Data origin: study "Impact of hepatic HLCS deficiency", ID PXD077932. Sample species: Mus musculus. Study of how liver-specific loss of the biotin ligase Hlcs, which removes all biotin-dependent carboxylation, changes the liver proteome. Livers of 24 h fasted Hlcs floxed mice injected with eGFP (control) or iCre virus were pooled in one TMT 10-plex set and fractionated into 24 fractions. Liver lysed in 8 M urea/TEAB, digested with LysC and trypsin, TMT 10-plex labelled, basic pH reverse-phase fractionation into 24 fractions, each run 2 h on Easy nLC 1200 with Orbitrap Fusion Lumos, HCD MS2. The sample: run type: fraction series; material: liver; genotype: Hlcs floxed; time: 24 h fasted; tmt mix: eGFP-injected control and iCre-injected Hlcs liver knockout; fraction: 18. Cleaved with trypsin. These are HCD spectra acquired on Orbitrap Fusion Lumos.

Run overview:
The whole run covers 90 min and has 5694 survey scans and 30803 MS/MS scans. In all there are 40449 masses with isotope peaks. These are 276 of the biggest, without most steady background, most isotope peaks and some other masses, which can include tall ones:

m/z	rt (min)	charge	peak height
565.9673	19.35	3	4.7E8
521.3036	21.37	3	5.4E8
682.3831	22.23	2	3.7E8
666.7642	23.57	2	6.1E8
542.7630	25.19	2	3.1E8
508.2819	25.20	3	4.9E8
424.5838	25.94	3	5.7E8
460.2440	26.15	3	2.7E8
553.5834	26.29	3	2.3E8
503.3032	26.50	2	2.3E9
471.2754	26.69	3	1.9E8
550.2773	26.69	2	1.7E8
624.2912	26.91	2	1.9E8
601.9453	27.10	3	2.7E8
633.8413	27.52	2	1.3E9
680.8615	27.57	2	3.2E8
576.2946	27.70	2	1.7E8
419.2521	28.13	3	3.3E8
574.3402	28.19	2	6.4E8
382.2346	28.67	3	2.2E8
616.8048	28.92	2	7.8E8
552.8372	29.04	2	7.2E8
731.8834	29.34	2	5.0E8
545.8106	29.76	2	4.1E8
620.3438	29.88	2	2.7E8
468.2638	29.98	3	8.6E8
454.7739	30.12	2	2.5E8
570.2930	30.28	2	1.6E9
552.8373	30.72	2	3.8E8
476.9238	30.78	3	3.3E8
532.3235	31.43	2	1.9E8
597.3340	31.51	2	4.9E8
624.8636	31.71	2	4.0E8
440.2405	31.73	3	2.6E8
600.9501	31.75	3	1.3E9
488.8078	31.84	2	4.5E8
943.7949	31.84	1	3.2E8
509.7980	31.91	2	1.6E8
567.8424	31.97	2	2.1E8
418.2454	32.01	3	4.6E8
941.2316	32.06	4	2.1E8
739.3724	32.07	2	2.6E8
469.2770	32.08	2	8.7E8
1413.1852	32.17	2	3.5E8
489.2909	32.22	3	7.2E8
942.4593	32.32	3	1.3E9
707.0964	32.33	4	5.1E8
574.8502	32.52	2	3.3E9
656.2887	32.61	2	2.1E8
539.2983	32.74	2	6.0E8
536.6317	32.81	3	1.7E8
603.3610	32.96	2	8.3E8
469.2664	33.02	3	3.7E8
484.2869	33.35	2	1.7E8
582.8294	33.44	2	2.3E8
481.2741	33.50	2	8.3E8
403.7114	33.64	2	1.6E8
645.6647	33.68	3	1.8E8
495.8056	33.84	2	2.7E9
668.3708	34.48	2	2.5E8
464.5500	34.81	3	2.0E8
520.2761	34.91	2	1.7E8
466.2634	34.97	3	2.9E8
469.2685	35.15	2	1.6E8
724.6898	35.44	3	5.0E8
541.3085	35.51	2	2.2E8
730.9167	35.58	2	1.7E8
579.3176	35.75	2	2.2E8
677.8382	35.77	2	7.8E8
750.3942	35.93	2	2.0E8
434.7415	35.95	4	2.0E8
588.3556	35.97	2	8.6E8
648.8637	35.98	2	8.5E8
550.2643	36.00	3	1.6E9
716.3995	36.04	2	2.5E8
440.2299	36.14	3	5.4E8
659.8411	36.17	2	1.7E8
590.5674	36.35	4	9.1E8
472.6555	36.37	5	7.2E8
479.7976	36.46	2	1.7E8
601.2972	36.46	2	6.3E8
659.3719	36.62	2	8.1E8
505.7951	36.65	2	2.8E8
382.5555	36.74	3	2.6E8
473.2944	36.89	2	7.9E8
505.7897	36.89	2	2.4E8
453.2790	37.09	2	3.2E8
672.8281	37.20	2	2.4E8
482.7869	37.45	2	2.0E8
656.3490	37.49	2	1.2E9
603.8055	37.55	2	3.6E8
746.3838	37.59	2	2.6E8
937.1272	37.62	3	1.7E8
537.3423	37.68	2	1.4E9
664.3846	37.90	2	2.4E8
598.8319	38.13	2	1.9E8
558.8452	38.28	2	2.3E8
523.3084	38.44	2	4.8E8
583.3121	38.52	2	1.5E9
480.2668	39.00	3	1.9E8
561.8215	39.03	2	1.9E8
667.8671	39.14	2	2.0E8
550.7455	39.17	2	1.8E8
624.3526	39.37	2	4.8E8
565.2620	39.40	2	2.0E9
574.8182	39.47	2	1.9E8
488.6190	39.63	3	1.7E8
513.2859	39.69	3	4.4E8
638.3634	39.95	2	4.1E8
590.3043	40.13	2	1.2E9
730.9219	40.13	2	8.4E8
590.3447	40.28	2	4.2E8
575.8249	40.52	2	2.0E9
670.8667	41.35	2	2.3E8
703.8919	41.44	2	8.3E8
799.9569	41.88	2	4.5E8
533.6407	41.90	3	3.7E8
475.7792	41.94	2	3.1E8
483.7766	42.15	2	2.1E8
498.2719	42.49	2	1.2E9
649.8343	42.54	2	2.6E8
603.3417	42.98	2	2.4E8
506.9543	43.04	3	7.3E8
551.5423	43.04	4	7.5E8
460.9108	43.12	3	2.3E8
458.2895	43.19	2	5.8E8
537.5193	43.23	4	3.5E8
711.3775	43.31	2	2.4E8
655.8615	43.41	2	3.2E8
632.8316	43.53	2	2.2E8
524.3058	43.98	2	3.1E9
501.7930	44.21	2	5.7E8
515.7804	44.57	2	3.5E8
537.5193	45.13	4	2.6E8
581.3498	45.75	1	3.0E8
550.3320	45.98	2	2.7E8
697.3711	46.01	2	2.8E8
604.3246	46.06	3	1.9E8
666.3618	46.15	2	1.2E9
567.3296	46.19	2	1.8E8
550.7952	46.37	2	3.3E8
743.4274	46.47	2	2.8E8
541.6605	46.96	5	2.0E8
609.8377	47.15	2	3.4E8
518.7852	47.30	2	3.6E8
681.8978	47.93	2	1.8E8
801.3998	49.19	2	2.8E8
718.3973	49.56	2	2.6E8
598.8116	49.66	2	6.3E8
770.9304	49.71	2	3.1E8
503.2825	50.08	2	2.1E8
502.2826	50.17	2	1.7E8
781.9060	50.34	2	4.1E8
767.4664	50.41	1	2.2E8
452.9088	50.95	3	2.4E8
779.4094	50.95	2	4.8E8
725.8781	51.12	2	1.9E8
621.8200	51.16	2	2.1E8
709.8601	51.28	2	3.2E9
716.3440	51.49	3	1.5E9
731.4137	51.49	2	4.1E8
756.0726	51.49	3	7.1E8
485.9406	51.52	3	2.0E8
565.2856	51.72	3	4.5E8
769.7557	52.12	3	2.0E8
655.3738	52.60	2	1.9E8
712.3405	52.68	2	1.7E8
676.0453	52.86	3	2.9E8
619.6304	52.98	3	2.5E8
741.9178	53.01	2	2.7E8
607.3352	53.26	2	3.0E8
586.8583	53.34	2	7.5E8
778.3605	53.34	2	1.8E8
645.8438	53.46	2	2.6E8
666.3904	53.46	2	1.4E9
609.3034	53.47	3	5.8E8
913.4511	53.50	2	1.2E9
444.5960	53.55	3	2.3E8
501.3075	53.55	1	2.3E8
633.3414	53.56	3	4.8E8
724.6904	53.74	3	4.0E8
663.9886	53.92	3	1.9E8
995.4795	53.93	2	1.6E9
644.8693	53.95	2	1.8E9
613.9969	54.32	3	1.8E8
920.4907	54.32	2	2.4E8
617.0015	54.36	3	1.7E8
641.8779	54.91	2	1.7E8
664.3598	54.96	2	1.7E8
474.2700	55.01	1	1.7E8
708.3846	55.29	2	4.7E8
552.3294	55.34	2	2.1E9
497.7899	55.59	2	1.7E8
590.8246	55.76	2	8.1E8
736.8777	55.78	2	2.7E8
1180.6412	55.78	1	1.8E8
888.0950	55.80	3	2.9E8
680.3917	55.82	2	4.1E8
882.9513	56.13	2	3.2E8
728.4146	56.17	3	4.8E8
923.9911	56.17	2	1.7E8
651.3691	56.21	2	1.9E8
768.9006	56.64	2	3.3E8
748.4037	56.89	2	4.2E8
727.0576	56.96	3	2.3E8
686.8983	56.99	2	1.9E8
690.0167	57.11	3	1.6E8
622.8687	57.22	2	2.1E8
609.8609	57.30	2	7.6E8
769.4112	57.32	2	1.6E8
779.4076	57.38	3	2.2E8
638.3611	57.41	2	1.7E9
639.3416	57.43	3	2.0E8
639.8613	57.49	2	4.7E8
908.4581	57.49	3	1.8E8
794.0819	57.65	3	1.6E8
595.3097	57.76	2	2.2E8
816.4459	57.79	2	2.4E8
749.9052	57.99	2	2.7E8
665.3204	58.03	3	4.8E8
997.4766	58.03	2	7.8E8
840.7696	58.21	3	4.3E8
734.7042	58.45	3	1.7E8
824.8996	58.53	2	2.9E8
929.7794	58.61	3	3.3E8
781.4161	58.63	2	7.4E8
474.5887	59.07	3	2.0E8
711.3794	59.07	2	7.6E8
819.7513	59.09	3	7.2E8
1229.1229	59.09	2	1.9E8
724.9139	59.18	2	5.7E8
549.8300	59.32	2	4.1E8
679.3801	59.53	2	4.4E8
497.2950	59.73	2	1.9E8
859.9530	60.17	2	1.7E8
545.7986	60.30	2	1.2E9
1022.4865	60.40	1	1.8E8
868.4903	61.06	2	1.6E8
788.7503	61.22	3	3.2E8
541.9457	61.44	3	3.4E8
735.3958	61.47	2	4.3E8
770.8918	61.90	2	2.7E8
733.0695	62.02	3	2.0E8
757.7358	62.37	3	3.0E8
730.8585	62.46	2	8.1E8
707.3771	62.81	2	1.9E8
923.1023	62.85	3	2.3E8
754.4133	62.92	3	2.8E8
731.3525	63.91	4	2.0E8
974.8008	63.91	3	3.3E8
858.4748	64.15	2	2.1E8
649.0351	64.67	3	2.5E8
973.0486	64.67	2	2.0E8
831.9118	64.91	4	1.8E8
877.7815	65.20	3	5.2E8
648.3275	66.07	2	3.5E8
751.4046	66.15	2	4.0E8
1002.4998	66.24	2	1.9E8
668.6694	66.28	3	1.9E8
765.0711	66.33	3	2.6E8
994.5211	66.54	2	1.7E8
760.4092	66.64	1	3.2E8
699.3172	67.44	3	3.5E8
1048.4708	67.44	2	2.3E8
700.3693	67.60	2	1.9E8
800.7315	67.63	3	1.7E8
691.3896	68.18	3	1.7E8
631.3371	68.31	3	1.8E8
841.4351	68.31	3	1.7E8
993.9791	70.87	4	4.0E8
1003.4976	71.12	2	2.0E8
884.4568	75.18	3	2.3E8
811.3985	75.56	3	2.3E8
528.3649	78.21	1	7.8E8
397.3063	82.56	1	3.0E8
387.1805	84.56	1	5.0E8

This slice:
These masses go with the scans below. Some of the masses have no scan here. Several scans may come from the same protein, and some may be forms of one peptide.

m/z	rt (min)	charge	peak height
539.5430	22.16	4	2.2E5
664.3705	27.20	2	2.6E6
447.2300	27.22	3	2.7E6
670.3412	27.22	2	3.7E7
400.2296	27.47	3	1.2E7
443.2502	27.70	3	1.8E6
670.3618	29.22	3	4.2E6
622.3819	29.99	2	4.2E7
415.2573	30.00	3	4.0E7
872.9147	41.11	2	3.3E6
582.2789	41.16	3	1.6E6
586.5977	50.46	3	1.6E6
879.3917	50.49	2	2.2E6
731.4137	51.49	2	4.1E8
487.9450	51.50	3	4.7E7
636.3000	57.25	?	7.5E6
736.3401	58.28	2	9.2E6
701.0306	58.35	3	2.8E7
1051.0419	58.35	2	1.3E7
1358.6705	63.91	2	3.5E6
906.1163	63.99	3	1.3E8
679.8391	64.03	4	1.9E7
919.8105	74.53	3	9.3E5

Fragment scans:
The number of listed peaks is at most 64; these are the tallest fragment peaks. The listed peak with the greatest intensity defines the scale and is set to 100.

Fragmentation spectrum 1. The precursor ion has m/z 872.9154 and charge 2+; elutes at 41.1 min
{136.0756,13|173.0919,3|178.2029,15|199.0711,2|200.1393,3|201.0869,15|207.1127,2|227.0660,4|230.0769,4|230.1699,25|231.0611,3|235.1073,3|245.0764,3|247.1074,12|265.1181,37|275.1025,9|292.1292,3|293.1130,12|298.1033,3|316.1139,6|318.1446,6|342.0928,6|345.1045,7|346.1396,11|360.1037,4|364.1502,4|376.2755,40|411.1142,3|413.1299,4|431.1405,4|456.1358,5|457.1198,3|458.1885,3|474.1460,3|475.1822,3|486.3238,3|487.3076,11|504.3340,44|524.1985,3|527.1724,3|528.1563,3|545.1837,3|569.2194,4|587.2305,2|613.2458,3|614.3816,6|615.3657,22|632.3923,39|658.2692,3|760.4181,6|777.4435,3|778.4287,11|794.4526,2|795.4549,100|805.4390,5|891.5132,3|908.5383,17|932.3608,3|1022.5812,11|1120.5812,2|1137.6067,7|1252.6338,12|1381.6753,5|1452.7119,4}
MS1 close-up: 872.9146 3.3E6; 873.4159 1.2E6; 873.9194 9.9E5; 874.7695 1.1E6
Peak annotations:
y1	376.2755
y2	504.3340
y3	632.3923
y4	795.4549
y5	908.5383
y6	1022.5812
y7	1137.6067
y8	1252.6338
y9	1381.6753
y10	1452.7119
b2	293.1130
b3	364.1502
y2-H2O	486.3238
y2-NH3	487.3076
y3-H2O	614.3816
y3-NH3	615.3657
y4-H2O	777.4435
y4-NH3	778.4287
y5-NH3	891.5132
y7-NH3	1120.5812
b2-H2O	275.1025
b3-H2O	346.1396
b4-H2O	475.1822
b8-H2O	932.3608
a2	265.1181
int AE-CO	173.0919
int AE	201.0869
int YA-CO	207.1127
int ED-H2O	227.0660
int DN	230.0769
int DD	231.0611
int YA	235.1073
int ED	245.0764
int YQ	292.1292
int AED-H2O	298.1033
int AED	316.1139
int EDD-H2O	342.0928
int DDN	345.1045
int EDD	360.1037
int AEDD	431.1405
int DDNI	458.1885
int EDDN	474.1460
imm. Y	136.0756
intact tag	230.1699
Candidates:
1. EYAEDDNIYQQK[+229.1629] (almost certain, 99%)
Source protein: Ubiquitin thioesterase OTUB1 (Otub1, Q7TQI3)

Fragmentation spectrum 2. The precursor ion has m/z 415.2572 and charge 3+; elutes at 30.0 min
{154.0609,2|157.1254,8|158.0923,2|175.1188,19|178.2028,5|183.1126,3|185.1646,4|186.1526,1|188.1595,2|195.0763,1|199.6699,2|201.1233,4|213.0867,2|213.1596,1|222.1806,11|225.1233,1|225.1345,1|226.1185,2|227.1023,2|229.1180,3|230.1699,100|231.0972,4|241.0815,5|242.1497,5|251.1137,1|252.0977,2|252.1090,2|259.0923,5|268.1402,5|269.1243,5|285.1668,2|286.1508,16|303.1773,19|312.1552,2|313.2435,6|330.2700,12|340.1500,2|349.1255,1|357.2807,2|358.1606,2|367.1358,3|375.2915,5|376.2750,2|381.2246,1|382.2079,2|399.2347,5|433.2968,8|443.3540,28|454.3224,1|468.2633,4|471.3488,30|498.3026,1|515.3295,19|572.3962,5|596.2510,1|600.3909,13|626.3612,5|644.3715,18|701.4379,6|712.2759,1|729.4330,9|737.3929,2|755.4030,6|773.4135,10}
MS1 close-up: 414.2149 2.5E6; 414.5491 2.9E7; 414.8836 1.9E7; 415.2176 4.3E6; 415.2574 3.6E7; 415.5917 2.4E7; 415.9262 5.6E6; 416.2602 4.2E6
Peak annotations:
y1	175.1188
y2	303.1773
y4	515.3295
y5	644.3715
y6	773.4135
b2	471.3488
b3	600.3909
b4	729.4330
y1-NH3	158.0923
y2-H2O	285.1668
y2-NH3	286.1508
y3-NH3	399.2347
y4-NH3	498.3026
y5-H2O	626.3612
y6-H2O	755.4030
b2-NH3	454.3224
a1	330.2700
a2	443.3540
a3	572.3962
a4	701.4379
int VI-CO	185.1646
int EV-CO	201.1233
int VI	213.1596
int EV	229.1180
int EE-CO	231.0972
int EE-H2O	241.0815
int IQ	242.1497
int EE	259.0923
int EEV-H2O	340.1500
int EEV	358.1606
intact tag	230.1699
Candidates:
1. K[+229.1629]IEEVIQR (more likely than not, 70%)
2. [+229.1629]-KIEEVIQR (less likely, 15%)
3. anything else (less likely, 15%)
Source protein: Aldehyde dehydrogenase X, mitochondrial (Aldh1b1, Q9CZS1)

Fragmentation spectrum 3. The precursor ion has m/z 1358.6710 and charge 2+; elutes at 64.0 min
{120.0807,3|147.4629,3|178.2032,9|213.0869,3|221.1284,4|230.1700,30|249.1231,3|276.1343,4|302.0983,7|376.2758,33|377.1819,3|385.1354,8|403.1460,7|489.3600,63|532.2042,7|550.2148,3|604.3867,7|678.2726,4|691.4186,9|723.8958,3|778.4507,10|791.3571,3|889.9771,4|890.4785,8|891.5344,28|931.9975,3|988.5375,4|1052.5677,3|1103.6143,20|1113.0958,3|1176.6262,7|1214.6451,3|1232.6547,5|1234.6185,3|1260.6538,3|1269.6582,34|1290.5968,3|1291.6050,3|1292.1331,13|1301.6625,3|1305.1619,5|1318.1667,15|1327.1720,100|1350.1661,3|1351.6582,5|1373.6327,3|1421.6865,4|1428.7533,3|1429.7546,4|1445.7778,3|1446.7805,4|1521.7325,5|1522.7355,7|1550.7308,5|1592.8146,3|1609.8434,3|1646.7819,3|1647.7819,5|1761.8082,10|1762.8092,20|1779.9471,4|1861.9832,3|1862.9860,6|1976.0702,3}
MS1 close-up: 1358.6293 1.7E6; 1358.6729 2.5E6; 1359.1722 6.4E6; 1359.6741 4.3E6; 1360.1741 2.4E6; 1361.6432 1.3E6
Peak annotations:
y1	376.2758
y2	489.3600
y3	604.3867
y4	691.4186
y5	778.4507
y6	891.5344
y8	1103.6143
y9	1232.6547
y11	1445.7778
y14²⁺	889.9771
b3	302.0983
b4	403.1460
b5	550.2148
b6	678.2726
b7	791.3571
y9-H2O	1214.6451
y11-NH3	1428.7533
y15-CH4SO	1861.9832
b4-H2O	385.1354
b5-H2O	532.2042
b15-CH4SO	1646.7819
b16-CH4SO	1761.8082
parent-NH3²⁺	1350.1661
int PD	213.0869
int TF-CO	221.1284
int TF	249.1231
int FQ	276.1343
int TFQ	377.1819
imm. F	120.0807
intact tag	230.1700
y14²⁺ 13C	890.4785
y11-NH3 13C	1429.7546
y11 13C	1446.7805
b15-CH4SO 13C	1647.7819
b16-CH4SO 13C	1762.8092
Candidates:
1. DGETFQLM[+15.9949]GLYGREPDLSSDIK[+229.1629] (almost certain, 99%)
Source protein: Major urinary protein 17 (Mup17, B5X0G2) (or a close relative)

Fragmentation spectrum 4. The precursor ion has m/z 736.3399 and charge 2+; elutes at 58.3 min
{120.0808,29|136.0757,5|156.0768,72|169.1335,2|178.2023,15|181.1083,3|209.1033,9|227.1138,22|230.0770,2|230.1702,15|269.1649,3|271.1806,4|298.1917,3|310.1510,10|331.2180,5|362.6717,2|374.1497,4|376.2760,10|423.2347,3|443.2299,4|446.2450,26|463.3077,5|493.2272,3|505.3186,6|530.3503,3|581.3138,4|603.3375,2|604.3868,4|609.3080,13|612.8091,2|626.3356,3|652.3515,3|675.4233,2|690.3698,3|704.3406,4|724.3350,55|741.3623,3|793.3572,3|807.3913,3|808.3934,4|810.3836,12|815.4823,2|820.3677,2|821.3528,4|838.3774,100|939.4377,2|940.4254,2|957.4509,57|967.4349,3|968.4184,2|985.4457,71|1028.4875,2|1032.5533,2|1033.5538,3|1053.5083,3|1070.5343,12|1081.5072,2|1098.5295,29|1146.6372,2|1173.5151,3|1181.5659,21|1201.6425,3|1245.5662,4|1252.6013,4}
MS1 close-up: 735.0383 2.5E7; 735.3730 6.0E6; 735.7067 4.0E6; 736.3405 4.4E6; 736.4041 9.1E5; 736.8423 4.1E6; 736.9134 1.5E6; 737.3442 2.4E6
Peak annotations:
y1	156.0768
y2	227.1138
y3	374.1497
b1	331.2180
b2	446.2450
b3	609.3080
b4	724.3350
b5	838.3774
b6	985.4457
b7	1098.5295
b8	1245.5662
y2-H2O	209.1033
y3-CH4SO	310.1510
y4-CH4SO	423.2347
b5-H2O	820.3677
b5-NH3	821.3528
b6-H2O	967.4349
b6-NH3	968.4184
b7-NH3	1081.5072
b8-CH4SO	1181.5659
b9-CH4SO	1252.6013
a3	581.3138
a5	810.3836
a6	957.4509
a7	1070.5343
parent-CH4SO²⁺	704.3406
int DN	230.0770
imm. F	120.0808
imm. Y	136.0757
intact tag	230.1702
Candidates:
1. [+229.1629]-TDYDNFLM[+15.9949]AH (almost certain, 99%)
Source protein: Major urinary protein 17 (Mup17, B5X0G2) (or a close relative)

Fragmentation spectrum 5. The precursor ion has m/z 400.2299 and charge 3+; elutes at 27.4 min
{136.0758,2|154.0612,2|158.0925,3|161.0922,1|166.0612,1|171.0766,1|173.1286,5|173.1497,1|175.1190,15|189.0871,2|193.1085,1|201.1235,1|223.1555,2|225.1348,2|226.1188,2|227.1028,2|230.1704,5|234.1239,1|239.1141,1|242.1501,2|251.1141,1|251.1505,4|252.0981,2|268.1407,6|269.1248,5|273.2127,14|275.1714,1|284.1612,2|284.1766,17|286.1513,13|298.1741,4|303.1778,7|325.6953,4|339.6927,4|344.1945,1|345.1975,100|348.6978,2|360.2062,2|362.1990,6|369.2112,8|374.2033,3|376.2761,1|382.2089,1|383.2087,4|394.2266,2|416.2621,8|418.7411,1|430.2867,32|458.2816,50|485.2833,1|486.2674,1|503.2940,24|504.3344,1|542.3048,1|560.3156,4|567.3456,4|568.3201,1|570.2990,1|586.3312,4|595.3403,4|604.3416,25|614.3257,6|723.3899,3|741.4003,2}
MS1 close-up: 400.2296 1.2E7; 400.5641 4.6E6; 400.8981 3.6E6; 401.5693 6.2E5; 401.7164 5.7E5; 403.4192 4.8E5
Peak annotations:
y1	175.1190
y2	303.1778
y3	416.2621
y4	503.2940
y5	604.3416
y6	741.4003
b1	345.1975
b2	458.2816
b3	595.3403
b3²⁺	298.1741
b4²⁺	348.6978
y1-NH3	158.0925
y2-NH3	286.1513
y4-H2O	485.2833
y4-NH3	486.2674
y5-H2O	586.3312
y6-H2O	723.3899
y6-H2O²⁺	362.1990
y7-H2O²⁺	418.7411
b4-H2O²⁺	339.6927
b5-H2O²⁺	383.2087
a2	430.2867
a3	567.3456
parent-H2O³⁺	394.2266
int TS-CO	161.0922
int TS-H2O	171.0766
int SI-CO	173.1286
int TS	189.0871
int SI	201.1235
int LH-CO	223.1555
int HT	239.1141
int IQ	242.1501
int LH	251.1505
intact tag	230.1704
Candidates:
1. [+229.1629]-DLHTSIQR (almost certain, 99%)
Source protein: Apolipoprotein A-V (Apoa5, Q8C7G5)

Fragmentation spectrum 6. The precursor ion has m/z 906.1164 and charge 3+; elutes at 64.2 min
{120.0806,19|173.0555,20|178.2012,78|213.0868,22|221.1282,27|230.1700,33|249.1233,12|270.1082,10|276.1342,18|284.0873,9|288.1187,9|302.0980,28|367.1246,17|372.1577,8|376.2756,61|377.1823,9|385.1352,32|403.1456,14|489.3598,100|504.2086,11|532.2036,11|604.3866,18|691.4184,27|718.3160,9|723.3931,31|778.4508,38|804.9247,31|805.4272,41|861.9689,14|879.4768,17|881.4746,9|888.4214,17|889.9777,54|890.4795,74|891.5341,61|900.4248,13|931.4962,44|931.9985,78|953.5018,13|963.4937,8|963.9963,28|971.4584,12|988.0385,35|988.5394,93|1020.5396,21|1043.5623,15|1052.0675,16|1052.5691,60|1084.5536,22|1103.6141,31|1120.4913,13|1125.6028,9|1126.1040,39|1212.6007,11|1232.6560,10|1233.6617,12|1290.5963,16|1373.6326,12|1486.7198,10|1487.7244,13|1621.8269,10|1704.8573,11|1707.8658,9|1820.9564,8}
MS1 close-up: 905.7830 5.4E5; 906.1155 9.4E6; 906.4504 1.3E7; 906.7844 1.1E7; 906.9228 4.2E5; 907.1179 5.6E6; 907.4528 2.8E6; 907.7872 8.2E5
Same neutral mass as scan 3, in a different charge state and at about the same time. Recurring here: that scan's y2, y3, y4, y5, y6, y8, y9 and y14²⁺.
Peak annotations:
y1	376.2756
y2	489.3598
y3	604.3866
y4	691.4184
y5	778.4508
y6	891.5341
y8	1103.6141
y9	1232.6560
y11²⁺	723.3931
y12²⁺	804.9247
y14²⁺	889.9777
y15²⁺	963.4937
b2	173.0555
b3	302.0980
b4	403.1456
y15-CH4SO²⁺	931.4962
b3-H2O	284.0873
b4-H2O	385.1352
b5-H2O	532.2036
int PD	213.0868
int TF-CO	221.1282
int TF	249.1233
int GET-H2O	270.1082
int FQ	276.1342
int GET	288.1187
int TFQ	377.1823
imm. F	120.0806
intact tag	230.1700
y12²⁺ 13C	805.4272
y14²⁺ 13C	890.4795
y15-CH4SO²⁺ 13C	931.9985
y9 13C	1233.6617
Candidates:
1. DGETFQLM[+15.9949]GLYGREPDLSSDIK[+229.1629] (almost certain, 99%)
Source protein: Major urinary protein 17 (Mup17, B5X0G2) (or a close relative)

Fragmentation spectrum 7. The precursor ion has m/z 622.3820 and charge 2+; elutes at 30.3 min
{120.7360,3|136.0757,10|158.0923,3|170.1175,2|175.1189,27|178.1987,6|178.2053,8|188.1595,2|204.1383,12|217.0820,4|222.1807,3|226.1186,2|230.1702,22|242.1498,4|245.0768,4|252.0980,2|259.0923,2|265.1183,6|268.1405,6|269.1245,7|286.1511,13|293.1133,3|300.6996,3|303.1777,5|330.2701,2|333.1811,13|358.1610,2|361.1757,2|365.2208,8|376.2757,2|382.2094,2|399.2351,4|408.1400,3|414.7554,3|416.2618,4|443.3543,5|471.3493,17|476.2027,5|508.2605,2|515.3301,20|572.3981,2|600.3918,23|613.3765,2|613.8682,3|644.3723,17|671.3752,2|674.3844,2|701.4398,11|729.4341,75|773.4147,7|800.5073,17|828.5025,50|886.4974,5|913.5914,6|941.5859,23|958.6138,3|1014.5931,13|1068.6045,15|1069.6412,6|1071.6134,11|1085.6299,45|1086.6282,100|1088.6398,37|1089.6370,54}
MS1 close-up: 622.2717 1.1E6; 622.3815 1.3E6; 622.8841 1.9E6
Peak annotations:
y1	175.1189
y2	303.1777
y3	416.2618
y4	515.3301
y5	644.3723
y6	773.4147
y7	886.4974
b2	471.3493
b3	600.3918
b4	729.4341
b4²⁺	365.2208
b5	828.5025
b5²⁺	414.7554
b6	941.5859
b7	1069.6412
y1-NH3	158.0923
y2-NH3	286.1511
y3-NH3	399.2351
a1	330.2701
a2	443.3543
a3	572.3981
a4	701.4398
a5	800.5073
a6	913.5914
parent-H2O²⁺	613.3765
parent-NH3²⁺	613.8682
int IQ	242.1498
int EE	259.0923
int EEV	358.1610
intact tag	230.1702
Candidates:
1. K[+229.1629]IEEVIQR (highly likely, 90%)
Source protein: Aldehyde dehydrogenase X, mitochondrial (Aldh1b1, Q9CZS1)

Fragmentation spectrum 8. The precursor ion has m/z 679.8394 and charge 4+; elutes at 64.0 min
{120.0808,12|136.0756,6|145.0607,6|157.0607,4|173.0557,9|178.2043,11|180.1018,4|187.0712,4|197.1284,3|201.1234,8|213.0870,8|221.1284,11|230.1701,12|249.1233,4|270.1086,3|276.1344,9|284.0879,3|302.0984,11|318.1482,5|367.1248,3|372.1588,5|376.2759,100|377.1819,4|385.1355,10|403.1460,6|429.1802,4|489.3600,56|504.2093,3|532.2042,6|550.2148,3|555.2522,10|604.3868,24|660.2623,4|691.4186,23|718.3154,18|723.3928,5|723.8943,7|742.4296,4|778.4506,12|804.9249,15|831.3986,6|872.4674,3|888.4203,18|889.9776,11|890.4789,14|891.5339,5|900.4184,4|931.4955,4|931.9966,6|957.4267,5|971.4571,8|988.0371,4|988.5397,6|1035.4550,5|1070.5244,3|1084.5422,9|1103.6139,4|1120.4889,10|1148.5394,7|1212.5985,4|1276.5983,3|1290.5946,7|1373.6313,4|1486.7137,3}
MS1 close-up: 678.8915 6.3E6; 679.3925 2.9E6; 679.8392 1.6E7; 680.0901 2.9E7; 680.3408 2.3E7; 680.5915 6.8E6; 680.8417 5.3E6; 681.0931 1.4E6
Same neutral mass as scan 3, in a different charge state and at about the same time. Recurring here: scan 3's y1, y2, y3, y4, y5, y6, y8 and y14²⁺.
Peak annotations:
y1	376.2759
y2	489.3600
y3	604.3868
y4	691.4186
y5	778.4506
y6	891.5339
y8	1103.6139
y11²⁺	723.3928
y12²⁺	804.9249
y14²⁺	889.9776
b2	173.0557
b3	302.0984
b4	403.1460
b5	550.2148
b3-H2O	284.0879
b4-H2O	385.1355
b5-H2O	532.2042
b6-H2O	660.2623
a2	145.0607
int GE	187.0712
int LS	201.1234
int PD	213.0870
int TF-CO	221.1284
int TF	249.1233
int FQ	276.1344
int LM[+15.9949]G	318.1482
int TFQ	377.1819
imm. F	120.0808
imm. Y	136.0756
intact tag	230.1701
y11²⁺ 13C	723.8943
y14²⁺ 13C	890.4789
Candidates:
1. DGETFQLM[+15.9949]GLYGREPDLSSDIK[+229.1629] (almost certain, 99%)
Source protein: Major urinary protein 17 (Mup17, B5X0G2) (or a close relative)

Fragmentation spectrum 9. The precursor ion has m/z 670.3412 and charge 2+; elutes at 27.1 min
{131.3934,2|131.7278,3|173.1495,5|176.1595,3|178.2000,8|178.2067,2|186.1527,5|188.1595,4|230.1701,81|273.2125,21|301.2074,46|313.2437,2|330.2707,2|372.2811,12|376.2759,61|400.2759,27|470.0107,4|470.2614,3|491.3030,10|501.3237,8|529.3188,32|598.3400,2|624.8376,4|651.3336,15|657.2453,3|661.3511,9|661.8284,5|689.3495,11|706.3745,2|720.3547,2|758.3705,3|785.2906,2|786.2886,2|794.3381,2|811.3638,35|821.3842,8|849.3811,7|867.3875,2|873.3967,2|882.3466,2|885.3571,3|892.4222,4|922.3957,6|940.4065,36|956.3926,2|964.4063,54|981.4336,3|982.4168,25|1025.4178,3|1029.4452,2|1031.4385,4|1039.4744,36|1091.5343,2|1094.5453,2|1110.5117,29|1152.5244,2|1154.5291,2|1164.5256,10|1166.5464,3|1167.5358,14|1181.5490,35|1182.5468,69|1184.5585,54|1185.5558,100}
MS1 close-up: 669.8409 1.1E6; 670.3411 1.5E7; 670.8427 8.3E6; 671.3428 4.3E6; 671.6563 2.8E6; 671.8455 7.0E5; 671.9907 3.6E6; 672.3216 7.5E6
Peak annotations:
y1	376.2759
y2	491.3030
y3	651.3336
y4	811.3638
y5	940.4065
y6	1039.4744
b1	301.2074
b2	400.2759
b3	529.3188
b4	689.3495
b5	849.3811
b6	964.4063
y4-NH3	794.3381
y5-H2O	922.3957
a1	273.2125
a2	372.2811
a3	501.3237
a4	661.3511
a5	821.3842
parent-NH3²⁺	661.8284
intact tag	230.1701
Candidates:
1. [+229.1629]-AVEC[+57.0215]C[+57.0215]DK[+229.1629] (almost certain, 99%)
Source protein: Peptidyl-prolyl cis-trans isomerase FKBP5 (Fkbp5, Q64378)

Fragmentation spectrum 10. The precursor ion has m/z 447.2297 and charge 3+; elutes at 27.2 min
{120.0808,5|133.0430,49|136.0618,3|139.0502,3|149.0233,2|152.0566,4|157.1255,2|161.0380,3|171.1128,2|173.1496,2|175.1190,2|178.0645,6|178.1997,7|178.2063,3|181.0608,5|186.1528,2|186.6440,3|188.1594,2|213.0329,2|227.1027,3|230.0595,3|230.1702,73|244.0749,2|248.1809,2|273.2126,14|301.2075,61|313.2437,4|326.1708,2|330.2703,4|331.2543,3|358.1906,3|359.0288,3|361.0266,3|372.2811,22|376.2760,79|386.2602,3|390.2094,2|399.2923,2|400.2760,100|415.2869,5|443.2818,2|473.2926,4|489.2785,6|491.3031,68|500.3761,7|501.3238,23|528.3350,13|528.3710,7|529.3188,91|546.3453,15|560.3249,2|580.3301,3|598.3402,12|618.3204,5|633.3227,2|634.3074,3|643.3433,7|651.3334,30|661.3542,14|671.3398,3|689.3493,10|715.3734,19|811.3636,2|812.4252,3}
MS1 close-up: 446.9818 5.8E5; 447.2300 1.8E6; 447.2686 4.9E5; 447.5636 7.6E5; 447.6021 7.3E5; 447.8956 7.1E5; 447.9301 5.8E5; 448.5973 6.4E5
Same neutral mass as scan 9, at another charge and at about the same time. Recurring here: that scan's b1, b2, b3, b4, y1, y2, y3 and y4.
Peak annotations:
y1	376.2760
y2	491.3031
y3	651.3334
y3²⁺	326.1708
y4	811.3636
b1	301.2075
b2	400.2760
b3	529.3188
b4	689.3493
y2-H2O	473.2926
y3-H2O	633.3227
y3-NH3	634.3074
b4-H2O	671.3398
a1	273.2126
a2	372.2811
a3	501.3238
a4	661.3542
imm. C(cam)	133.0430
intact tag	230.1702
Candidates:
1. [+229.1629]-AVEC[+57.0215]C[+57.0215]DK[+229.1629] (almost certain, 99%)
Source protein: Peptidyl-prolyl cis-trans isomerase FKBP5 (Fkbp5, Q64378)

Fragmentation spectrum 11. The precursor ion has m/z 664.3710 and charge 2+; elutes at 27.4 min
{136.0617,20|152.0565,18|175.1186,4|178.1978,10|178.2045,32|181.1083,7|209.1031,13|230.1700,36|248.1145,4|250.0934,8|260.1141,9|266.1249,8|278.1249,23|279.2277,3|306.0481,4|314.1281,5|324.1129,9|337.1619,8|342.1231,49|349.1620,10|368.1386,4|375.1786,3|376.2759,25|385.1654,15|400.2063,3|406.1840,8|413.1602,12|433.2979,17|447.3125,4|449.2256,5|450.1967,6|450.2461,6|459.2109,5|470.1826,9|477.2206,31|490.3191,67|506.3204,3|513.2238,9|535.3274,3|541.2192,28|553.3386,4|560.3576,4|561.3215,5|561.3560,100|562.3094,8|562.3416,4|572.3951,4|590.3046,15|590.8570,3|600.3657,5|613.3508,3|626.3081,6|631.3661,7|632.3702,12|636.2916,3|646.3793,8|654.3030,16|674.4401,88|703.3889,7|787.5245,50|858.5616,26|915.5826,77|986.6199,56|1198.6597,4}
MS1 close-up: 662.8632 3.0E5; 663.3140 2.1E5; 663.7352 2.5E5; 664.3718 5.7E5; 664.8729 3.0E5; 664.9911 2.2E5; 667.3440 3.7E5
Peak annotations:
y1	376.2759
y2	433.2979
y3	490.3191
y4	561.3560
y5	674.4401
y6	787.5245
y7	858.5616
y8	915.5826
y9	986.6199
y10²⁺	562.3416
y11²⁺	590.8570
b3	342.1231
b4	413.1602
b5	470.1826
b6	541.2192
b7	654.3030
b3-CH4SO	278.1249
b3-H2O	324.1129
b4-CH4SO	349.1620
b5-CH4SO	406.1840
b6-CH4SO	477.2206
b7-CH4SO	590.3046
b7-H2O	636.2916
b8-CH4SO	703.3889
a3	314.1281
a4	385.1654
a6	513.2238
a7	626.3081
parent-CH4SO²⁺	632.3702
int HA-CO	181.1083
int HA	209.1031
int GHA	266.1249
int HAGA	337.1619
intact tag	230.1700
Candidates:
1. M[+15.9949]GHAGAIIAGGK[+229.1629] (almost certain, 99%)
Source protein: Succinate--CoA ligase [ADP/GDP-forming] subunit alpha, mitochondrial (Suclg1, Q9WUM5)

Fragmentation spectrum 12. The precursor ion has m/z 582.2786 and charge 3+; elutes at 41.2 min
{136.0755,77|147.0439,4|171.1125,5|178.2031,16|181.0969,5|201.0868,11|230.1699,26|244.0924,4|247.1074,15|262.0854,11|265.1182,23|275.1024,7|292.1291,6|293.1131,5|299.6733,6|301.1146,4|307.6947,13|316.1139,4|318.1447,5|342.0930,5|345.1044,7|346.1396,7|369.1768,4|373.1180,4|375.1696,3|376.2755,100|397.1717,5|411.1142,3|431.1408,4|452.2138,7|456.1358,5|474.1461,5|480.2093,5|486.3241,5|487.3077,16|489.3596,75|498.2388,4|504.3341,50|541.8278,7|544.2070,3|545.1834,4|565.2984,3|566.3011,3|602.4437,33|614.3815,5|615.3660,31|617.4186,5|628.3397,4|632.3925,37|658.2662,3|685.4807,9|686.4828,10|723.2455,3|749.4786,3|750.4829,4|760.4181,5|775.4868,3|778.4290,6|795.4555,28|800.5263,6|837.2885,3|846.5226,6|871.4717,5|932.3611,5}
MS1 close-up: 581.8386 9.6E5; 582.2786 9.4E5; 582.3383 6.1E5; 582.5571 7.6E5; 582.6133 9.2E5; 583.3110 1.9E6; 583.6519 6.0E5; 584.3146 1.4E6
The same neutral mass as scan 1, at another charge and at about the same time. The peaks in common include scan 1's b2, y1, y2, y3 and y4.
Peak annotations:
y1	376.2755
y2	504.3341
y3	632.3925
y4	795.4555
b2	293.1131
b6	723.2455
b7	837.2885
y2-H2O	486.3241
y2-NH3	487.3077
y3-H2O	614.3815
y3-NH3	615.3660
y4-NH3	778.4290
b2-H2O	275.1024
b3-H2O	346.1396
b8-H2O	932.3611
a2	265.1182
int AE	201.0868
int YQ	292.1291
int AED	316.1139
int DDN	345.1044
int AEDD	431.1408
int EDDN	474.1461
imm. Y	136.0755
intact tag	230.1699
Candidates:
1. EYAEDDNIYQQK[+229.1629] (almost certain, 99%)
Source protein: Ubiquitin thioesterase OTUB1 (Otub1, Q7TQI3)

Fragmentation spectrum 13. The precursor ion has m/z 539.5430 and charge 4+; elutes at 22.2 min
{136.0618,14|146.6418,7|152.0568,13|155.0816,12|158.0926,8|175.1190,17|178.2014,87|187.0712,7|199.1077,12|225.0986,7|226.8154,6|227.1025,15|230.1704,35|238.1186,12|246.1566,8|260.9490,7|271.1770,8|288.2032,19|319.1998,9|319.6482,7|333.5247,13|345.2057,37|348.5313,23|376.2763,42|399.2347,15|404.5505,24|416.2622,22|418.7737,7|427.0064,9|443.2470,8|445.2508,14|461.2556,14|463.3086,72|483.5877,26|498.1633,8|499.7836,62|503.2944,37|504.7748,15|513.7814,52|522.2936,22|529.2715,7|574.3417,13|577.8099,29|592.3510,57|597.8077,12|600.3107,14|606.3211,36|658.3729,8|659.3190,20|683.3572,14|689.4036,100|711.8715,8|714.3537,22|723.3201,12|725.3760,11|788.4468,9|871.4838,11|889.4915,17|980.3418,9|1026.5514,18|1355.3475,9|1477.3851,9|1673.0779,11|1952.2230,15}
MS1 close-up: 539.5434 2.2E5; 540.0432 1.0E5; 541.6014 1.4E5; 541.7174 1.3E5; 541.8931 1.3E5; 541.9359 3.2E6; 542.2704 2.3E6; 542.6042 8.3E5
Peak annotations:
y1	376.2763
y2	463.3086
y3	592.3510
y4	689.4036
y4²⁺	345.2057
b5	788.4468
b6	889.4915
b6²⁺	445.2508
b7	1026.5514
b7²⁺	513.7814
b8²⁺	577.8099
b9²⁺	606.3211
b9³⁺	404.5505
b11²⁺	683.3572
y3-H2O	574.3417
b6-H2O	871.4838
b7-H2O²⁺	504.7748
b9-NH3²⁺	597.8077
int GP	155.0816
int TP	199.1077
int PE	227.1025
intact tag	230.1704
Candidates:
1. [+229.1629]-RVSSETHQGPGTPESK[+229.1629] (almost certain, 99%)
Source protein: Nuclear mitotic apparatus protein 1 (Numa1, E9Q7G0)

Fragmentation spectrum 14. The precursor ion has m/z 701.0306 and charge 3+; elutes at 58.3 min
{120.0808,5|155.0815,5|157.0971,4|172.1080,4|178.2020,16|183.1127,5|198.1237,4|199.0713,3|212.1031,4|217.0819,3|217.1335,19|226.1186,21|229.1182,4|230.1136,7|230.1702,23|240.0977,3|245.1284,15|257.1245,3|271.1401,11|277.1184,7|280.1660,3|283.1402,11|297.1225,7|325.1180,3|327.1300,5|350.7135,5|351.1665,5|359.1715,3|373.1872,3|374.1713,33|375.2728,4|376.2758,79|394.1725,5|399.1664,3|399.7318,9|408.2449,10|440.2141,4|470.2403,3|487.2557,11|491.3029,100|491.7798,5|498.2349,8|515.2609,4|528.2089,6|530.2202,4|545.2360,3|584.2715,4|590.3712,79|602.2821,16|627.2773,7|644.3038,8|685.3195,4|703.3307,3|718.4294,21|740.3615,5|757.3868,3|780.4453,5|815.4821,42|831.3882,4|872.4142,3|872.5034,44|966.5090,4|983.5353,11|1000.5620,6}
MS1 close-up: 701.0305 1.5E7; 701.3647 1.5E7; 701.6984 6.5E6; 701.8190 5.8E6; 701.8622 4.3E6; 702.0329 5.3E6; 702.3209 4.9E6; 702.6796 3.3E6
Peak annotations:
y1	376.2758
y2	491.3029
y3	590.3712
y4	718.4294
y5	815.4821
y5²⁺	408.2449
y6	872.5034
y7	1000.5620
b2	157.0971
b3	271.1401
b5	515.2609
b6	644.3038
b7	757.3868
b8	872.4142
y4-H2O²⁺	350.7135
y5-NH3²⁺	399.7318
y7-NH3	983.5353
y7-H2O²⁺	491.7798
b4-NH3	351.1665
b5-NH3	498.2349
b6-NH3	627.2773
b7-NH3	740.3615
int GP	155.0815
int PQ-CO	198.1237
int DT-H2O	199.0713
int NP	212.1031
int DT	217.0819
int PF-CO	217.1335
int PQ	226.1186
int LD	229.1182
int TQ	230.1136
int PF	245.1284
int QQ	257.1245
int FE	277.1184
int QGP	283.1402
int NPF	359.1715
int PFE	374.1713
int PQVD	440.2141
int PFEL	487.2557
int PFELD	602.2821
int PFELDT	703.3307
imm. F	120.0808
intact tag	230.1702
Candidates:
1. VGNPFELDTQQGPQVDK[+229.1629] (almost certain, 99%)
Source protein: Aldehyde dehydrogenase X, mitochondrial (Aldh1b1, Q9CZS1)

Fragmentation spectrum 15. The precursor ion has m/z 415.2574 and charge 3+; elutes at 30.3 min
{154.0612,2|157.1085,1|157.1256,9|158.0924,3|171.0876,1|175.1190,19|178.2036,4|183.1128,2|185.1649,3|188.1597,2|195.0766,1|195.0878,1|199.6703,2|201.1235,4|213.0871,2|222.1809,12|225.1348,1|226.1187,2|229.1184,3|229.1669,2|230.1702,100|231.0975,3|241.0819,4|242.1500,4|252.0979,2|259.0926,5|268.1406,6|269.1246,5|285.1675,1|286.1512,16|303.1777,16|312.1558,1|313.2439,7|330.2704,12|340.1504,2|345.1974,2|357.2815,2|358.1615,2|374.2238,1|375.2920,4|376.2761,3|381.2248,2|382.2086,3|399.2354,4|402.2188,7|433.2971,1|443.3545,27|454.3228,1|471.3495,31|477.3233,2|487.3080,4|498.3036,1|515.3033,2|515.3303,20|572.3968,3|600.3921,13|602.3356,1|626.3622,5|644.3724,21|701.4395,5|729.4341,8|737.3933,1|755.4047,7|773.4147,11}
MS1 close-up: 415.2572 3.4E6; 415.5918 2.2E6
The same neutral mass as scan 7, in a different charge state and at about the same time. Recurring here: that scan's b2, b3, b4, y1, y2, y4, y5 and y6.
Peak annotations:
y1	175.1190
y2	303.1777
y4	515.3303
y5	644.3724
y6	773.4147
b2	471.3495
b3	600.3921
b4	729.4341
y1-H2O	157.1085
y1-NH3	158.0924
y2-H2O	285.1675
y2-NH3	286.1512
y3-NH3	399.2354
y4-NH3	498.3036
y5-H2O	626.3622
y6-H2O	755.4047
b2-NH3	454.3228
a1	330.2704
a2	443.3545
a3	572.3968
a4	701.4395
int EV-CO	201.1235
int EV	229.1184
int EE-CO	231.0975
int EE-H2O	241.0819
int IQ	242.1500
int EE	259.0926
int EEV-H2O	340.1504
int EEV	358.1615
intact tag	230.1702
Candidates:
1. K[+229.1629]IEEVIQR (more likely than not, 70%)
2. [+229.1629]-KIEEVIQR (less likely, 15%)
3. anything else (less likely, 15%)
Source protein: Aldehyde dehydrogenase X, mitochondrial (Aldh1b1, Q9CZS1)

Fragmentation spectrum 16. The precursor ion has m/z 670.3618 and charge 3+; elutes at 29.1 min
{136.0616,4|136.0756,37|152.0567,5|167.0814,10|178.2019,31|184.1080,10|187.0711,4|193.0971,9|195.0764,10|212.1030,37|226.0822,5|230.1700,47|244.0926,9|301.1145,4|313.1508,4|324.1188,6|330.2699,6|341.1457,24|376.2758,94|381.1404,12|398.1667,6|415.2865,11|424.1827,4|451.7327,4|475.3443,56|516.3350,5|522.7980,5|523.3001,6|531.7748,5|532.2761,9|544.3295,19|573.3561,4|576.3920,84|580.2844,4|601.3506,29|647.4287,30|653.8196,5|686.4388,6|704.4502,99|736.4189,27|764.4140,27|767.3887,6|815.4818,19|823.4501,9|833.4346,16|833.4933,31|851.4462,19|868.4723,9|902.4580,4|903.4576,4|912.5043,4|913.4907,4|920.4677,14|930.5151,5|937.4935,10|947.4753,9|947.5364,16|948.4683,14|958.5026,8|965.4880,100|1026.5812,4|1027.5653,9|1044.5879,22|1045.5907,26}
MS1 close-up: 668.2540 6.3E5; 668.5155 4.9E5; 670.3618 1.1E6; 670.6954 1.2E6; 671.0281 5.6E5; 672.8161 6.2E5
Peak annotations:
y1	376.2758
y2	475.3443
y3	576.3920
y4	647.4287
y5	704.4502
y6	833.4933
y7	947.5364
y8	1044.5879
y8²⁺	522.7980
b2	415.2865
b3	544.3295
b4	601.3506
b5	764.4140
b6	851.4462
b7	965.4880
b8²⁺	531.7748
y5-H2O	686.4388
y6-H2O	815.4818
y7-NH3	930.5151
y8-H2O	1026.5812
y8-NH3	1027.5653
b6-H2O	833.4346
b7-H2O	947.4753
b7-NH3	948.4683
b9-NH3²⁺	580.2844
a1	330.2699
a3	516.3350
a4	573.3561
a5	736.4189
a6	823.4501
a7	937.4935
int NP-CO	184.1080
int GE	187.0711
int NP	212.1030
int NE-H2O	226.0822
int NE	244.0926
int NEG	301.1145
int PNE	341.1457
int PNEG	398.1667
imm. Y	136.0756
intact tag	230.1700
y8²⁺ 13C	523.3001
y8 13C	1045.5907
Candidates:
1. [+229.1629]-KGEGYSNPNEGATVK[+229.1629] (about even, 60%)
2. K[+229.1629]GEGYSNPNEGATVK[+229.1629] (about even, 40%)
Source protein: Peptidyl-prolyl cis-trans isomerase FKBP5 (Fkbp5, Q64378)

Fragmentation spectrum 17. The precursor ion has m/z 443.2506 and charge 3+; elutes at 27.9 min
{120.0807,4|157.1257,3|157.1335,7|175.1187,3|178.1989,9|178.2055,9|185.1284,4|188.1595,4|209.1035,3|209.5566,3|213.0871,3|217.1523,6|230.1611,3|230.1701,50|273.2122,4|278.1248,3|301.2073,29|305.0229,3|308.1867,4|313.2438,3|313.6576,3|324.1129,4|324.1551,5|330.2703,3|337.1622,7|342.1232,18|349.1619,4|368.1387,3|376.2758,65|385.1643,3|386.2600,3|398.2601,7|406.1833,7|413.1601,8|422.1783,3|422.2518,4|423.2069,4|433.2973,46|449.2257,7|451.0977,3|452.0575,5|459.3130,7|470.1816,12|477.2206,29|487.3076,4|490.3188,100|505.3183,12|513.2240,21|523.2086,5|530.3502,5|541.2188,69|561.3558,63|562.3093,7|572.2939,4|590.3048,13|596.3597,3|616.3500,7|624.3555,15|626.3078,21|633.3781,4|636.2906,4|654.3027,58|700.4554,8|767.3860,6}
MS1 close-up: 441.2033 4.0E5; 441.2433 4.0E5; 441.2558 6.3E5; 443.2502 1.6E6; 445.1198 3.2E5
Same neutral mass as scan 11, at another charge and at about the same time. Recurring here: scan 11's b4, b5, b6, b7, y1, y2, y3 and y4.
Peak annotations:
y1	376.2758
y2	433.2973
y2²⁺	217.1523
y3	490.3188
y4	561.3558
b3	342.1232
b4	413.1601
b5	470.1816
b6	541.2188
b7	654.3027
b8	767.3860
b3-CH4SO	278.1248
b3-H2O	324.1129
b4-CH4SO	349.1619
b5-CH4SO	406.1833
b6-CH4SO	477.2206
b6-H2O	523.2086
b7-CH4SO	590.3048
b7-H2O	636.2906
a4	385.1643
a6	513.2240
a7	626.3078
int AI-CO	157.1335
int AI	185.1284
int HA	209.1035
int HAGA	337.1622
intact tag	230.1701
Candidates:
1. M[+15.9949]GHAGAIIAGGK[+229.1629] (highly likely, 90%)
2. MGH[+15.9949]AGAIIAGGK[+229.1629] (less likely, 5%)
Source protein: Succinate--CoA ligase [ADP/GDP-forming] subunit alpha, mitochondrial (Suclg1, Q9WUM5)

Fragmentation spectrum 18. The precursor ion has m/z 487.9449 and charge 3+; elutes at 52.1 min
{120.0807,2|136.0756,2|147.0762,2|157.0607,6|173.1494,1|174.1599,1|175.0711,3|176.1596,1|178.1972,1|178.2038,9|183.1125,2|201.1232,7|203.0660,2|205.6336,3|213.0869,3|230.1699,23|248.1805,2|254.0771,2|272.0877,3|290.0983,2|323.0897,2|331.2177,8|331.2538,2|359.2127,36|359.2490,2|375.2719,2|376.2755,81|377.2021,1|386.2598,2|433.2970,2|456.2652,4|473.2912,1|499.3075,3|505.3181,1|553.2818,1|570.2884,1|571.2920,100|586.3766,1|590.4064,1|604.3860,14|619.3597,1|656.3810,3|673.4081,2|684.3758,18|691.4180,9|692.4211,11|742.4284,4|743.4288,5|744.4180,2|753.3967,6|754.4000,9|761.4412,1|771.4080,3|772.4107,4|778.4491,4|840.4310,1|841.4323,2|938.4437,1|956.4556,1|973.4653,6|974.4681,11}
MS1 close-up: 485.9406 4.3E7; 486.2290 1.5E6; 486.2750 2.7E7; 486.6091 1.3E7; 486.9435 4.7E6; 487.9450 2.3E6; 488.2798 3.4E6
Against scan 6, this peptide measures about 1254.51 Da lighter. The peaks in common include that scan's y1, y3, y4 and y5.
Peak annotations:
y1	376.2755
y3	604.3860
y4	691.4180
y5	778.4491
b1	359.2127
b2	456.2652
b3	571.2920
b4	684.3758
b5	771.4080
b7	973.4653
y1-NH3	359.2490
y3-H2O	586.3766
y4-H2O	673.4081
b3-H2O	553.2818
b5-H2O	753.3967
b6-H2O	840.4310
a1	331.2177
a4	656.3810
int SS-CO	147.0762
int SS-H2O	157.0607
int SS	175.0711
int LS-H2O	183.1125
int LS	201.1232
int SD	203.0660
int PD	213.0869
int SSD-H2O	272.0877
int SSD	290.0983
intact tag	230.1699
Candidates:
1. [+229.1629]-EPDLSSDIK[+229.1629] (almost certain, 99%)
Source protein: Major urinary protein 17 (Mup17, B5X0G2) (or a close relative)

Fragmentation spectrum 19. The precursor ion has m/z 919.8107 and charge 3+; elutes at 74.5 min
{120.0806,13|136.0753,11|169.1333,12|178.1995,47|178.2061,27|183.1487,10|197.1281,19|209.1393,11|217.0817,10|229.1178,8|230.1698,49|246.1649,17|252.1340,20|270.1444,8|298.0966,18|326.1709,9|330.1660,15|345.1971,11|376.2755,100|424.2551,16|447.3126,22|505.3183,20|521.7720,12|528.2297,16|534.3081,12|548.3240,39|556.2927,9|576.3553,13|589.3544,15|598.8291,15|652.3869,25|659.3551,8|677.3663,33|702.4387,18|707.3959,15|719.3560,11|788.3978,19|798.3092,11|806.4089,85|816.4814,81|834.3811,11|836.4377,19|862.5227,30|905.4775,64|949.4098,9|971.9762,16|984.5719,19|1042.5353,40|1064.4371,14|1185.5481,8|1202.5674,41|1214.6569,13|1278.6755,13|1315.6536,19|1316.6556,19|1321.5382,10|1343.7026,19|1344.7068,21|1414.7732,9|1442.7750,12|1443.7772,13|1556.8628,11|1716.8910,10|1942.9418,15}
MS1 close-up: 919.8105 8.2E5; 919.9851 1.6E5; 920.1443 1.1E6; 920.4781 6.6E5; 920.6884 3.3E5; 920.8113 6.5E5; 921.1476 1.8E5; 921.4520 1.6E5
Peak annotations: no assignments
Candidates: none found

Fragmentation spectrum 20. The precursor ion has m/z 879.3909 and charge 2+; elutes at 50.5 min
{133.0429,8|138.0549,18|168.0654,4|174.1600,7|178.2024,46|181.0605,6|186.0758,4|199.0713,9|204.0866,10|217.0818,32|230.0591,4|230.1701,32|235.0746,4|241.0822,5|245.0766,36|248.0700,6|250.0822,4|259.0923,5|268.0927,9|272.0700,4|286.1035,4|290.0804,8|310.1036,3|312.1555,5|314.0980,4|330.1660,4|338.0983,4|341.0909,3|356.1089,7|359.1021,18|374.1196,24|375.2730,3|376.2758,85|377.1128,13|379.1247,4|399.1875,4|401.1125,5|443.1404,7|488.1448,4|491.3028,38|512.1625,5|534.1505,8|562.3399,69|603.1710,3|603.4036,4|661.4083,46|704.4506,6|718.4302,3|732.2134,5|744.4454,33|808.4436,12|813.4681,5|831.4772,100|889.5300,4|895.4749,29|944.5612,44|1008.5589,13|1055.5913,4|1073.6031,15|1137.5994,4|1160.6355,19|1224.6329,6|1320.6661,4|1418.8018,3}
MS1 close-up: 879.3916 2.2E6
Peak annotations:
y1	376.2758
y2	491.3028
y3	562.3399
y4	661.4083
y5	808.4436
y6	895.4749
y7	1008.5589
y8	1137.5994
y9	1224.6329
b2	245.0766
b3	374.1196
b4	534.1505
y5-CH4SO	744.4454
y6-CH4SO	831.4772
y7-CH4SO	944.5612
y8-CH4SO	1073.6031
y9-CH4SO	1160.6355
y10-CH4SO	1320.6661
b3-H2O	356.1089
b5-H2O	603.1710
b6-H2O	732.2134
a2	217.0818
int C[+57.0215]S-H2O	230.0591
int SM[+15.9949]	235.0746
int EE-H2O	241.0822
int C[+57.0215]S	248.0700
int EE	259.0923
int EC[+57.0215]-H2O	272.0700
int EC[+57.0215]	290.0804
int SEL-H2O	312.1555
int SEL	330.1660
int EC[+57.0215]S-H2O	359.1021
int EC[+57.0215]S	377.1128
imm. C(cam)	133.0429
intact tag	230.1701
Candidates:
1. DEEC[+57.0215]SELSM[+15.9949]VADK[+229.1629] (almost certain, 99%)
Source protein: Major urinary protein 17 (Mup17, B5X0G2) (or a close relative)

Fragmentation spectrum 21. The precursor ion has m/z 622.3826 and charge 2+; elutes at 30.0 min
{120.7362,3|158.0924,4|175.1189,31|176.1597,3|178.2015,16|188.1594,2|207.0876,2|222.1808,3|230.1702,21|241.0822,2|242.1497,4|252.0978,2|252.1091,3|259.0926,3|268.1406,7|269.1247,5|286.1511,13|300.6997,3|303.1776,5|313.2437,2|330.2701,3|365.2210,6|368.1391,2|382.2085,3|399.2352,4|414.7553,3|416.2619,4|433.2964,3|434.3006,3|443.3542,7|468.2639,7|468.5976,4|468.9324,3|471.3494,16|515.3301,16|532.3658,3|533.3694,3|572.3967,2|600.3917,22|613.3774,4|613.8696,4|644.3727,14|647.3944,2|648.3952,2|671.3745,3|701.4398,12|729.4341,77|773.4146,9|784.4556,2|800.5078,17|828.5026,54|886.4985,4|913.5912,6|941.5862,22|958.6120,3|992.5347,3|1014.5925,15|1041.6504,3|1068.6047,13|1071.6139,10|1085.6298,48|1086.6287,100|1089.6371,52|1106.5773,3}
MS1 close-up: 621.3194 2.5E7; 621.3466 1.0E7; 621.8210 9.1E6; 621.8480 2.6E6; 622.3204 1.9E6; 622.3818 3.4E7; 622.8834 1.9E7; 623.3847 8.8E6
Same precursor as scan 7 and at about the same time. Shared peaks include that scan's b6, y1, y2, y3, y4, y5, y6 and y7.
Peak annotations:
y1	175.1189
y2	303.1776
y3	416.2619
y4	515.3301
y5	644.3727
y6	773.4146
y7	886.4985
b2	471.3494
b3	600.3917
b4	729.4341
b4²⁺	365.2210
b5	828.5026
b5²⁺	414.7553
b6	941.5862
y1-NH3	158.0924
y2-NH3	286.1511
y3-NH3	399.2352
a1	330.2701
a2	443.3542
a3	572.3967
a4	701.4398
a5	800.5078
a6	913.5912
parent-H2O²⁺	613.3774
parent-NH3²⁺	613.8696
int EE-H2O	241.0822
int IQ	242.1497
int EE	259.0926
intact tag	230.1702
Candidates:
1. K[+229.1629]IEEVIQR (highly likely, 90%)
2. [+229.1629]-KIEEVIQR (less likely, 5%)
Source protein: Aldehyde dehydrogenase X, mitochondrial (Aldh1b1, Q9CZS1)

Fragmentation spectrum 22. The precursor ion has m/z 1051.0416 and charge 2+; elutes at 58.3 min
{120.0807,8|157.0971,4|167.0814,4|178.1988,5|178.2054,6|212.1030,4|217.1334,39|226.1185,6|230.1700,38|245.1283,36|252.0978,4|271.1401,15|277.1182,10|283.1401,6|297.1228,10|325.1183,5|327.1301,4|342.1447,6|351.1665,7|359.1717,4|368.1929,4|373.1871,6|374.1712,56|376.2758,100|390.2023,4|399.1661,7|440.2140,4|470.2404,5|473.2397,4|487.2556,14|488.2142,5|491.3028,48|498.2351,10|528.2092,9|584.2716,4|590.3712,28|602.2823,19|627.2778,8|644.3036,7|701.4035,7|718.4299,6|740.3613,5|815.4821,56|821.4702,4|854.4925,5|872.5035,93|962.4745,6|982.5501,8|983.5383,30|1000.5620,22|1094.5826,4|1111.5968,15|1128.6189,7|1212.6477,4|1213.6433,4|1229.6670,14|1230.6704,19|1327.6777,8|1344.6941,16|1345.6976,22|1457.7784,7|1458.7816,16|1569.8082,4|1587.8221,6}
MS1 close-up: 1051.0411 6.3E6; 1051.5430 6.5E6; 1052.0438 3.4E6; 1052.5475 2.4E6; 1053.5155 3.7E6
The same neutral mass as scan 14, in a different charge state and at about the same time. Recurring here: scan 14's b6, y1, y2, y3, y4, y5, y6 and y7.
Peak annotations:
y1	376.2758
y2	491.3028
y3	590.3712
y4	718.4299
y5	815.4821
y6	872.5035
y7	1000.5620
y8	1128.6189
y9	1229.6670
y10	1344.6941
y11	1457.7784
b2	157.0971
b3	271.1401
b4	368.1929
b6	644.3036
y4-NH3	701.4035
y6-H2O	854.4925
y7-H2O	982.5501
y7-NH3	983.5383
y8-NH3	1111.5968
y9-NH3	1212.6477
y10-NH3	1327.6777
y12-NH3	1569.8082
b4-NH3	351.1665
b5-NH3	498.2351
b6-NH3	627.2778
b7-NH3	740.3613
int NP	212.1030
int PF-CO	217.1334
int PQ	226.1185
int PF	245.1283
int FE	277.1182
int QGP	283.1401
int NPF	359.1717
int PFE	374.1712
int FEL	390.2023
int PQVD	440.2140
int PFEL	487.2556
int NPFE	488.2142
int PFELD	602.2823
imm. F	120.0807
intact tag	230.1700
y9-NH3 13C	1213.6433
y9 13C	1230.6704
y10 13C	1345.6976
Candidates:
1. VGNPFELDTQQGPQVDK[+229.1629] (almost certain, 99%)
Source protein: Aldehyde dehydrogenase X, mitochondrial (Aldh1b1, Q9CZS1)

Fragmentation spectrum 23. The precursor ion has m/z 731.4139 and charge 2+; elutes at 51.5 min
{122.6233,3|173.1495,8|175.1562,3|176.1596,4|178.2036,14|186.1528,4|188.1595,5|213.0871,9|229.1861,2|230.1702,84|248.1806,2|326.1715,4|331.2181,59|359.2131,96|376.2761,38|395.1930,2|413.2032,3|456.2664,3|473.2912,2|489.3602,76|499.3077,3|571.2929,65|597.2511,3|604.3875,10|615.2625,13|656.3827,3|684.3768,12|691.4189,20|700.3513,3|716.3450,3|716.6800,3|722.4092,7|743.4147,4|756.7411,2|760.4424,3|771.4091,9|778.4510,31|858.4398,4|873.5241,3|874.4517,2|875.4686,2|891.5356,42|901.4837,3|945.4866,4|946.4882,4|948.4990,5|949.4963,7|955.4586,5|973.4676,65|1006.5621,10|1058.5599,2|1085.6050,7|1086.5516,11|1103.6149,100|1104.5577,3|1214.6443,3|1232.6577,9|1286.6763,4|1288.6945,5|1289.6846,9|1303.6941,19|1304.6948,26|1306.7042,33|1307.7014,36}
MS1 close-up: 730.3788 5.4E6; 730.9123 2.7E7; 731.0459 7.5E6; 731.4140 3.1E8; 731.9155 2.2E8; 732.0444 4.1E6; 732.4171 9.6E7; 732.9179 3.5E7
Same neutral mass as scan 18, at another charge. Shared peaks include scan 18's b3, b4, b5, b7, y1, y3, y4 and y5.
Peak annotations:
y1	376.2761
y2	489.3602
y3	604.3875
y4	691.4189
y5	778.4510
y6	891.5356
y7	1006.5621
y8	1103.6149
b1	359.2131
b2	456.2664
b3	571.2929
b4	684.3768
b5	771.4091
b6	858.4398
b7	973.4676
b8	1086.5516
y5-H2O	760.4424
y6-H2O	873.5241
y8-H2O	1085.6050
b7-H2O	955.4586
a1	331.2181
a4	656.3827
a5	743.4147
a8	1058.5599
parent-H2O²⁺	722.4092
int PD	213.0871
int PDL	326.1715
int PDLS	413.2032
int PDLSSD	615.2625
intact tag	230.1702
Candidates:
1. [+229.1629]-EPDLSSDIK[+229.1629] (almost certain, 99%)
Source protein: Major urinary protein 17 (Mup17, B5X0G2) (or a close relative)

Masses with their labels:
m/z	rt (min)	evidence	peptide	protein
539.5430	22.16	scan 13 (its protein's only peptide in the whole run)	[+229.1629]-RVSSETHQGPGTPESK[+229.1629]	Numa1 (rests on one peptide)
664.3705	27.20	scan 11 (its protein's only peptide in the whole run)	M[+15.9949]GHAGAIIAGGK[+229.1629]	Suclg1 (rests on one peptide)
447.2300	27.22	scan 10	[+229.1629]-AVEC[+57.0215]C[+57.0215]DK[+229.1629]	Fkbp5
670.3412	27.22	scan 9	[+229.1629]-AVEC[+57.0215]C[+57.0215]DK[+229.1629]	Fkbp5
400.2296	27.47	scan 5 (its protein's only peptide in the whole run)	[+229.1629]-DLHTSIQR	Apoa5 (rests on one peptide)
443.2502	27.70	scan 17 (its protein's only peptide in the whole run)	M[+15.9949]GHAGAIIAGGK[+229.1629] (site uncertain)	Suclg1 (rests on one peptide)
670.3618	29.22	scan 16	[+229.1629]-KGEGYSNPNEGATVK[+229.1629] (site uncertain)	Fkbp5
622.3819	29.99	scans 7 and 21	K[+229.1629]IEEVIQR	Aldh1b1
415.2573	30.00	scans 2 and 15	K[+229.1629]IEEVIQR (site uncertain)	Aldh1b1
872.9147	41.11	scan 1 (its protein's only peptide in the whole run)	EYAEDDNIYQQK[+229.1629]	Otub1 (rests on one peptide)
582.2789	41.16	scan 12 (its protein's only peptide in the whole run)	EYAEDDNIYQQK[+229.1629]	Otub1 (rests on one peptide)
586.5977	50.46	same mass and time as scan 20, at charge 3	DEEC[+57.0215]SELSM[+15.9949]VADK[+229.1629]	Mup17 (or a close relative)
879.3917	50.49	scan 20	DEEC[+57.0215]SELSM[+15.9949]VADK[+229.1629]	Mup17 (or a close relative)
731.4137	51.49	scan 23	[+229.1629]-EPDLSSDIK[+229.1629]	Mup17 (or a close relative)
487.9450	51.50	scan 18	[+229.1629]-EPDLSSDIK[+229.1629]	Mup17 (or a close relative)
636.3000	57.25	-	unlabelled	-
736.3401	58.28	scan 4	[+229.1629]-TDYDNFLM[+15.9949]AH	Mup17 (or a close relative)
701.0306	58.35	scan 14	VGNPFELDTQQGPQVDK[+229.1629]	Aldh1b1
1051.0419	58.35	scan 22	VGNPFELDTQQGPQVDK[+229.1629]	Aldh1b1
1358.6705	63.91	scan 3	DGETFQLM[+15.9949]GLYGREPDLSSDIK[+229.1629]	Mup17 (or a close relative)
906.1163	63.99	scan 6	DGETFQLM[+15.9949]GLYGREPDLSSDIK[+229.1629]	Mup17 (or a close relative)
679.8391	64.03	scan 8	DGETFQLM[+15.9949]GLYGREPDLSSDIK[+229.1629]	Mup17 (or a close relative)
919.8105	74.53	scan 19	unlabelled	-

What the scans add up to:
- Scans 2, 7, 14, 15, 21 and 22: 2 peptides of Aldehyde dehydrogenase X, mitochondrial (Aldh1b1, Q9CZS1). These scans cover residues 350-366 and 431-438 of its 519 residues.
- Scans 3, 4, 6, 8, 18, 20 and 23: 4 peptides of Major urinary protein 17 (Mup17, B5X0G2). These scans cover residues 79-91, 113-122 and 128-149 of its 180 residues. Each could also come from a close relative.
- Scans 9, 10 and 16: 2 peptides of Peptidyl-prolyl cis-trans isomerase FKBP5 (Fkbp5, Q64378). These scans cover residues 155-169 and 336-342 of its 456 residues.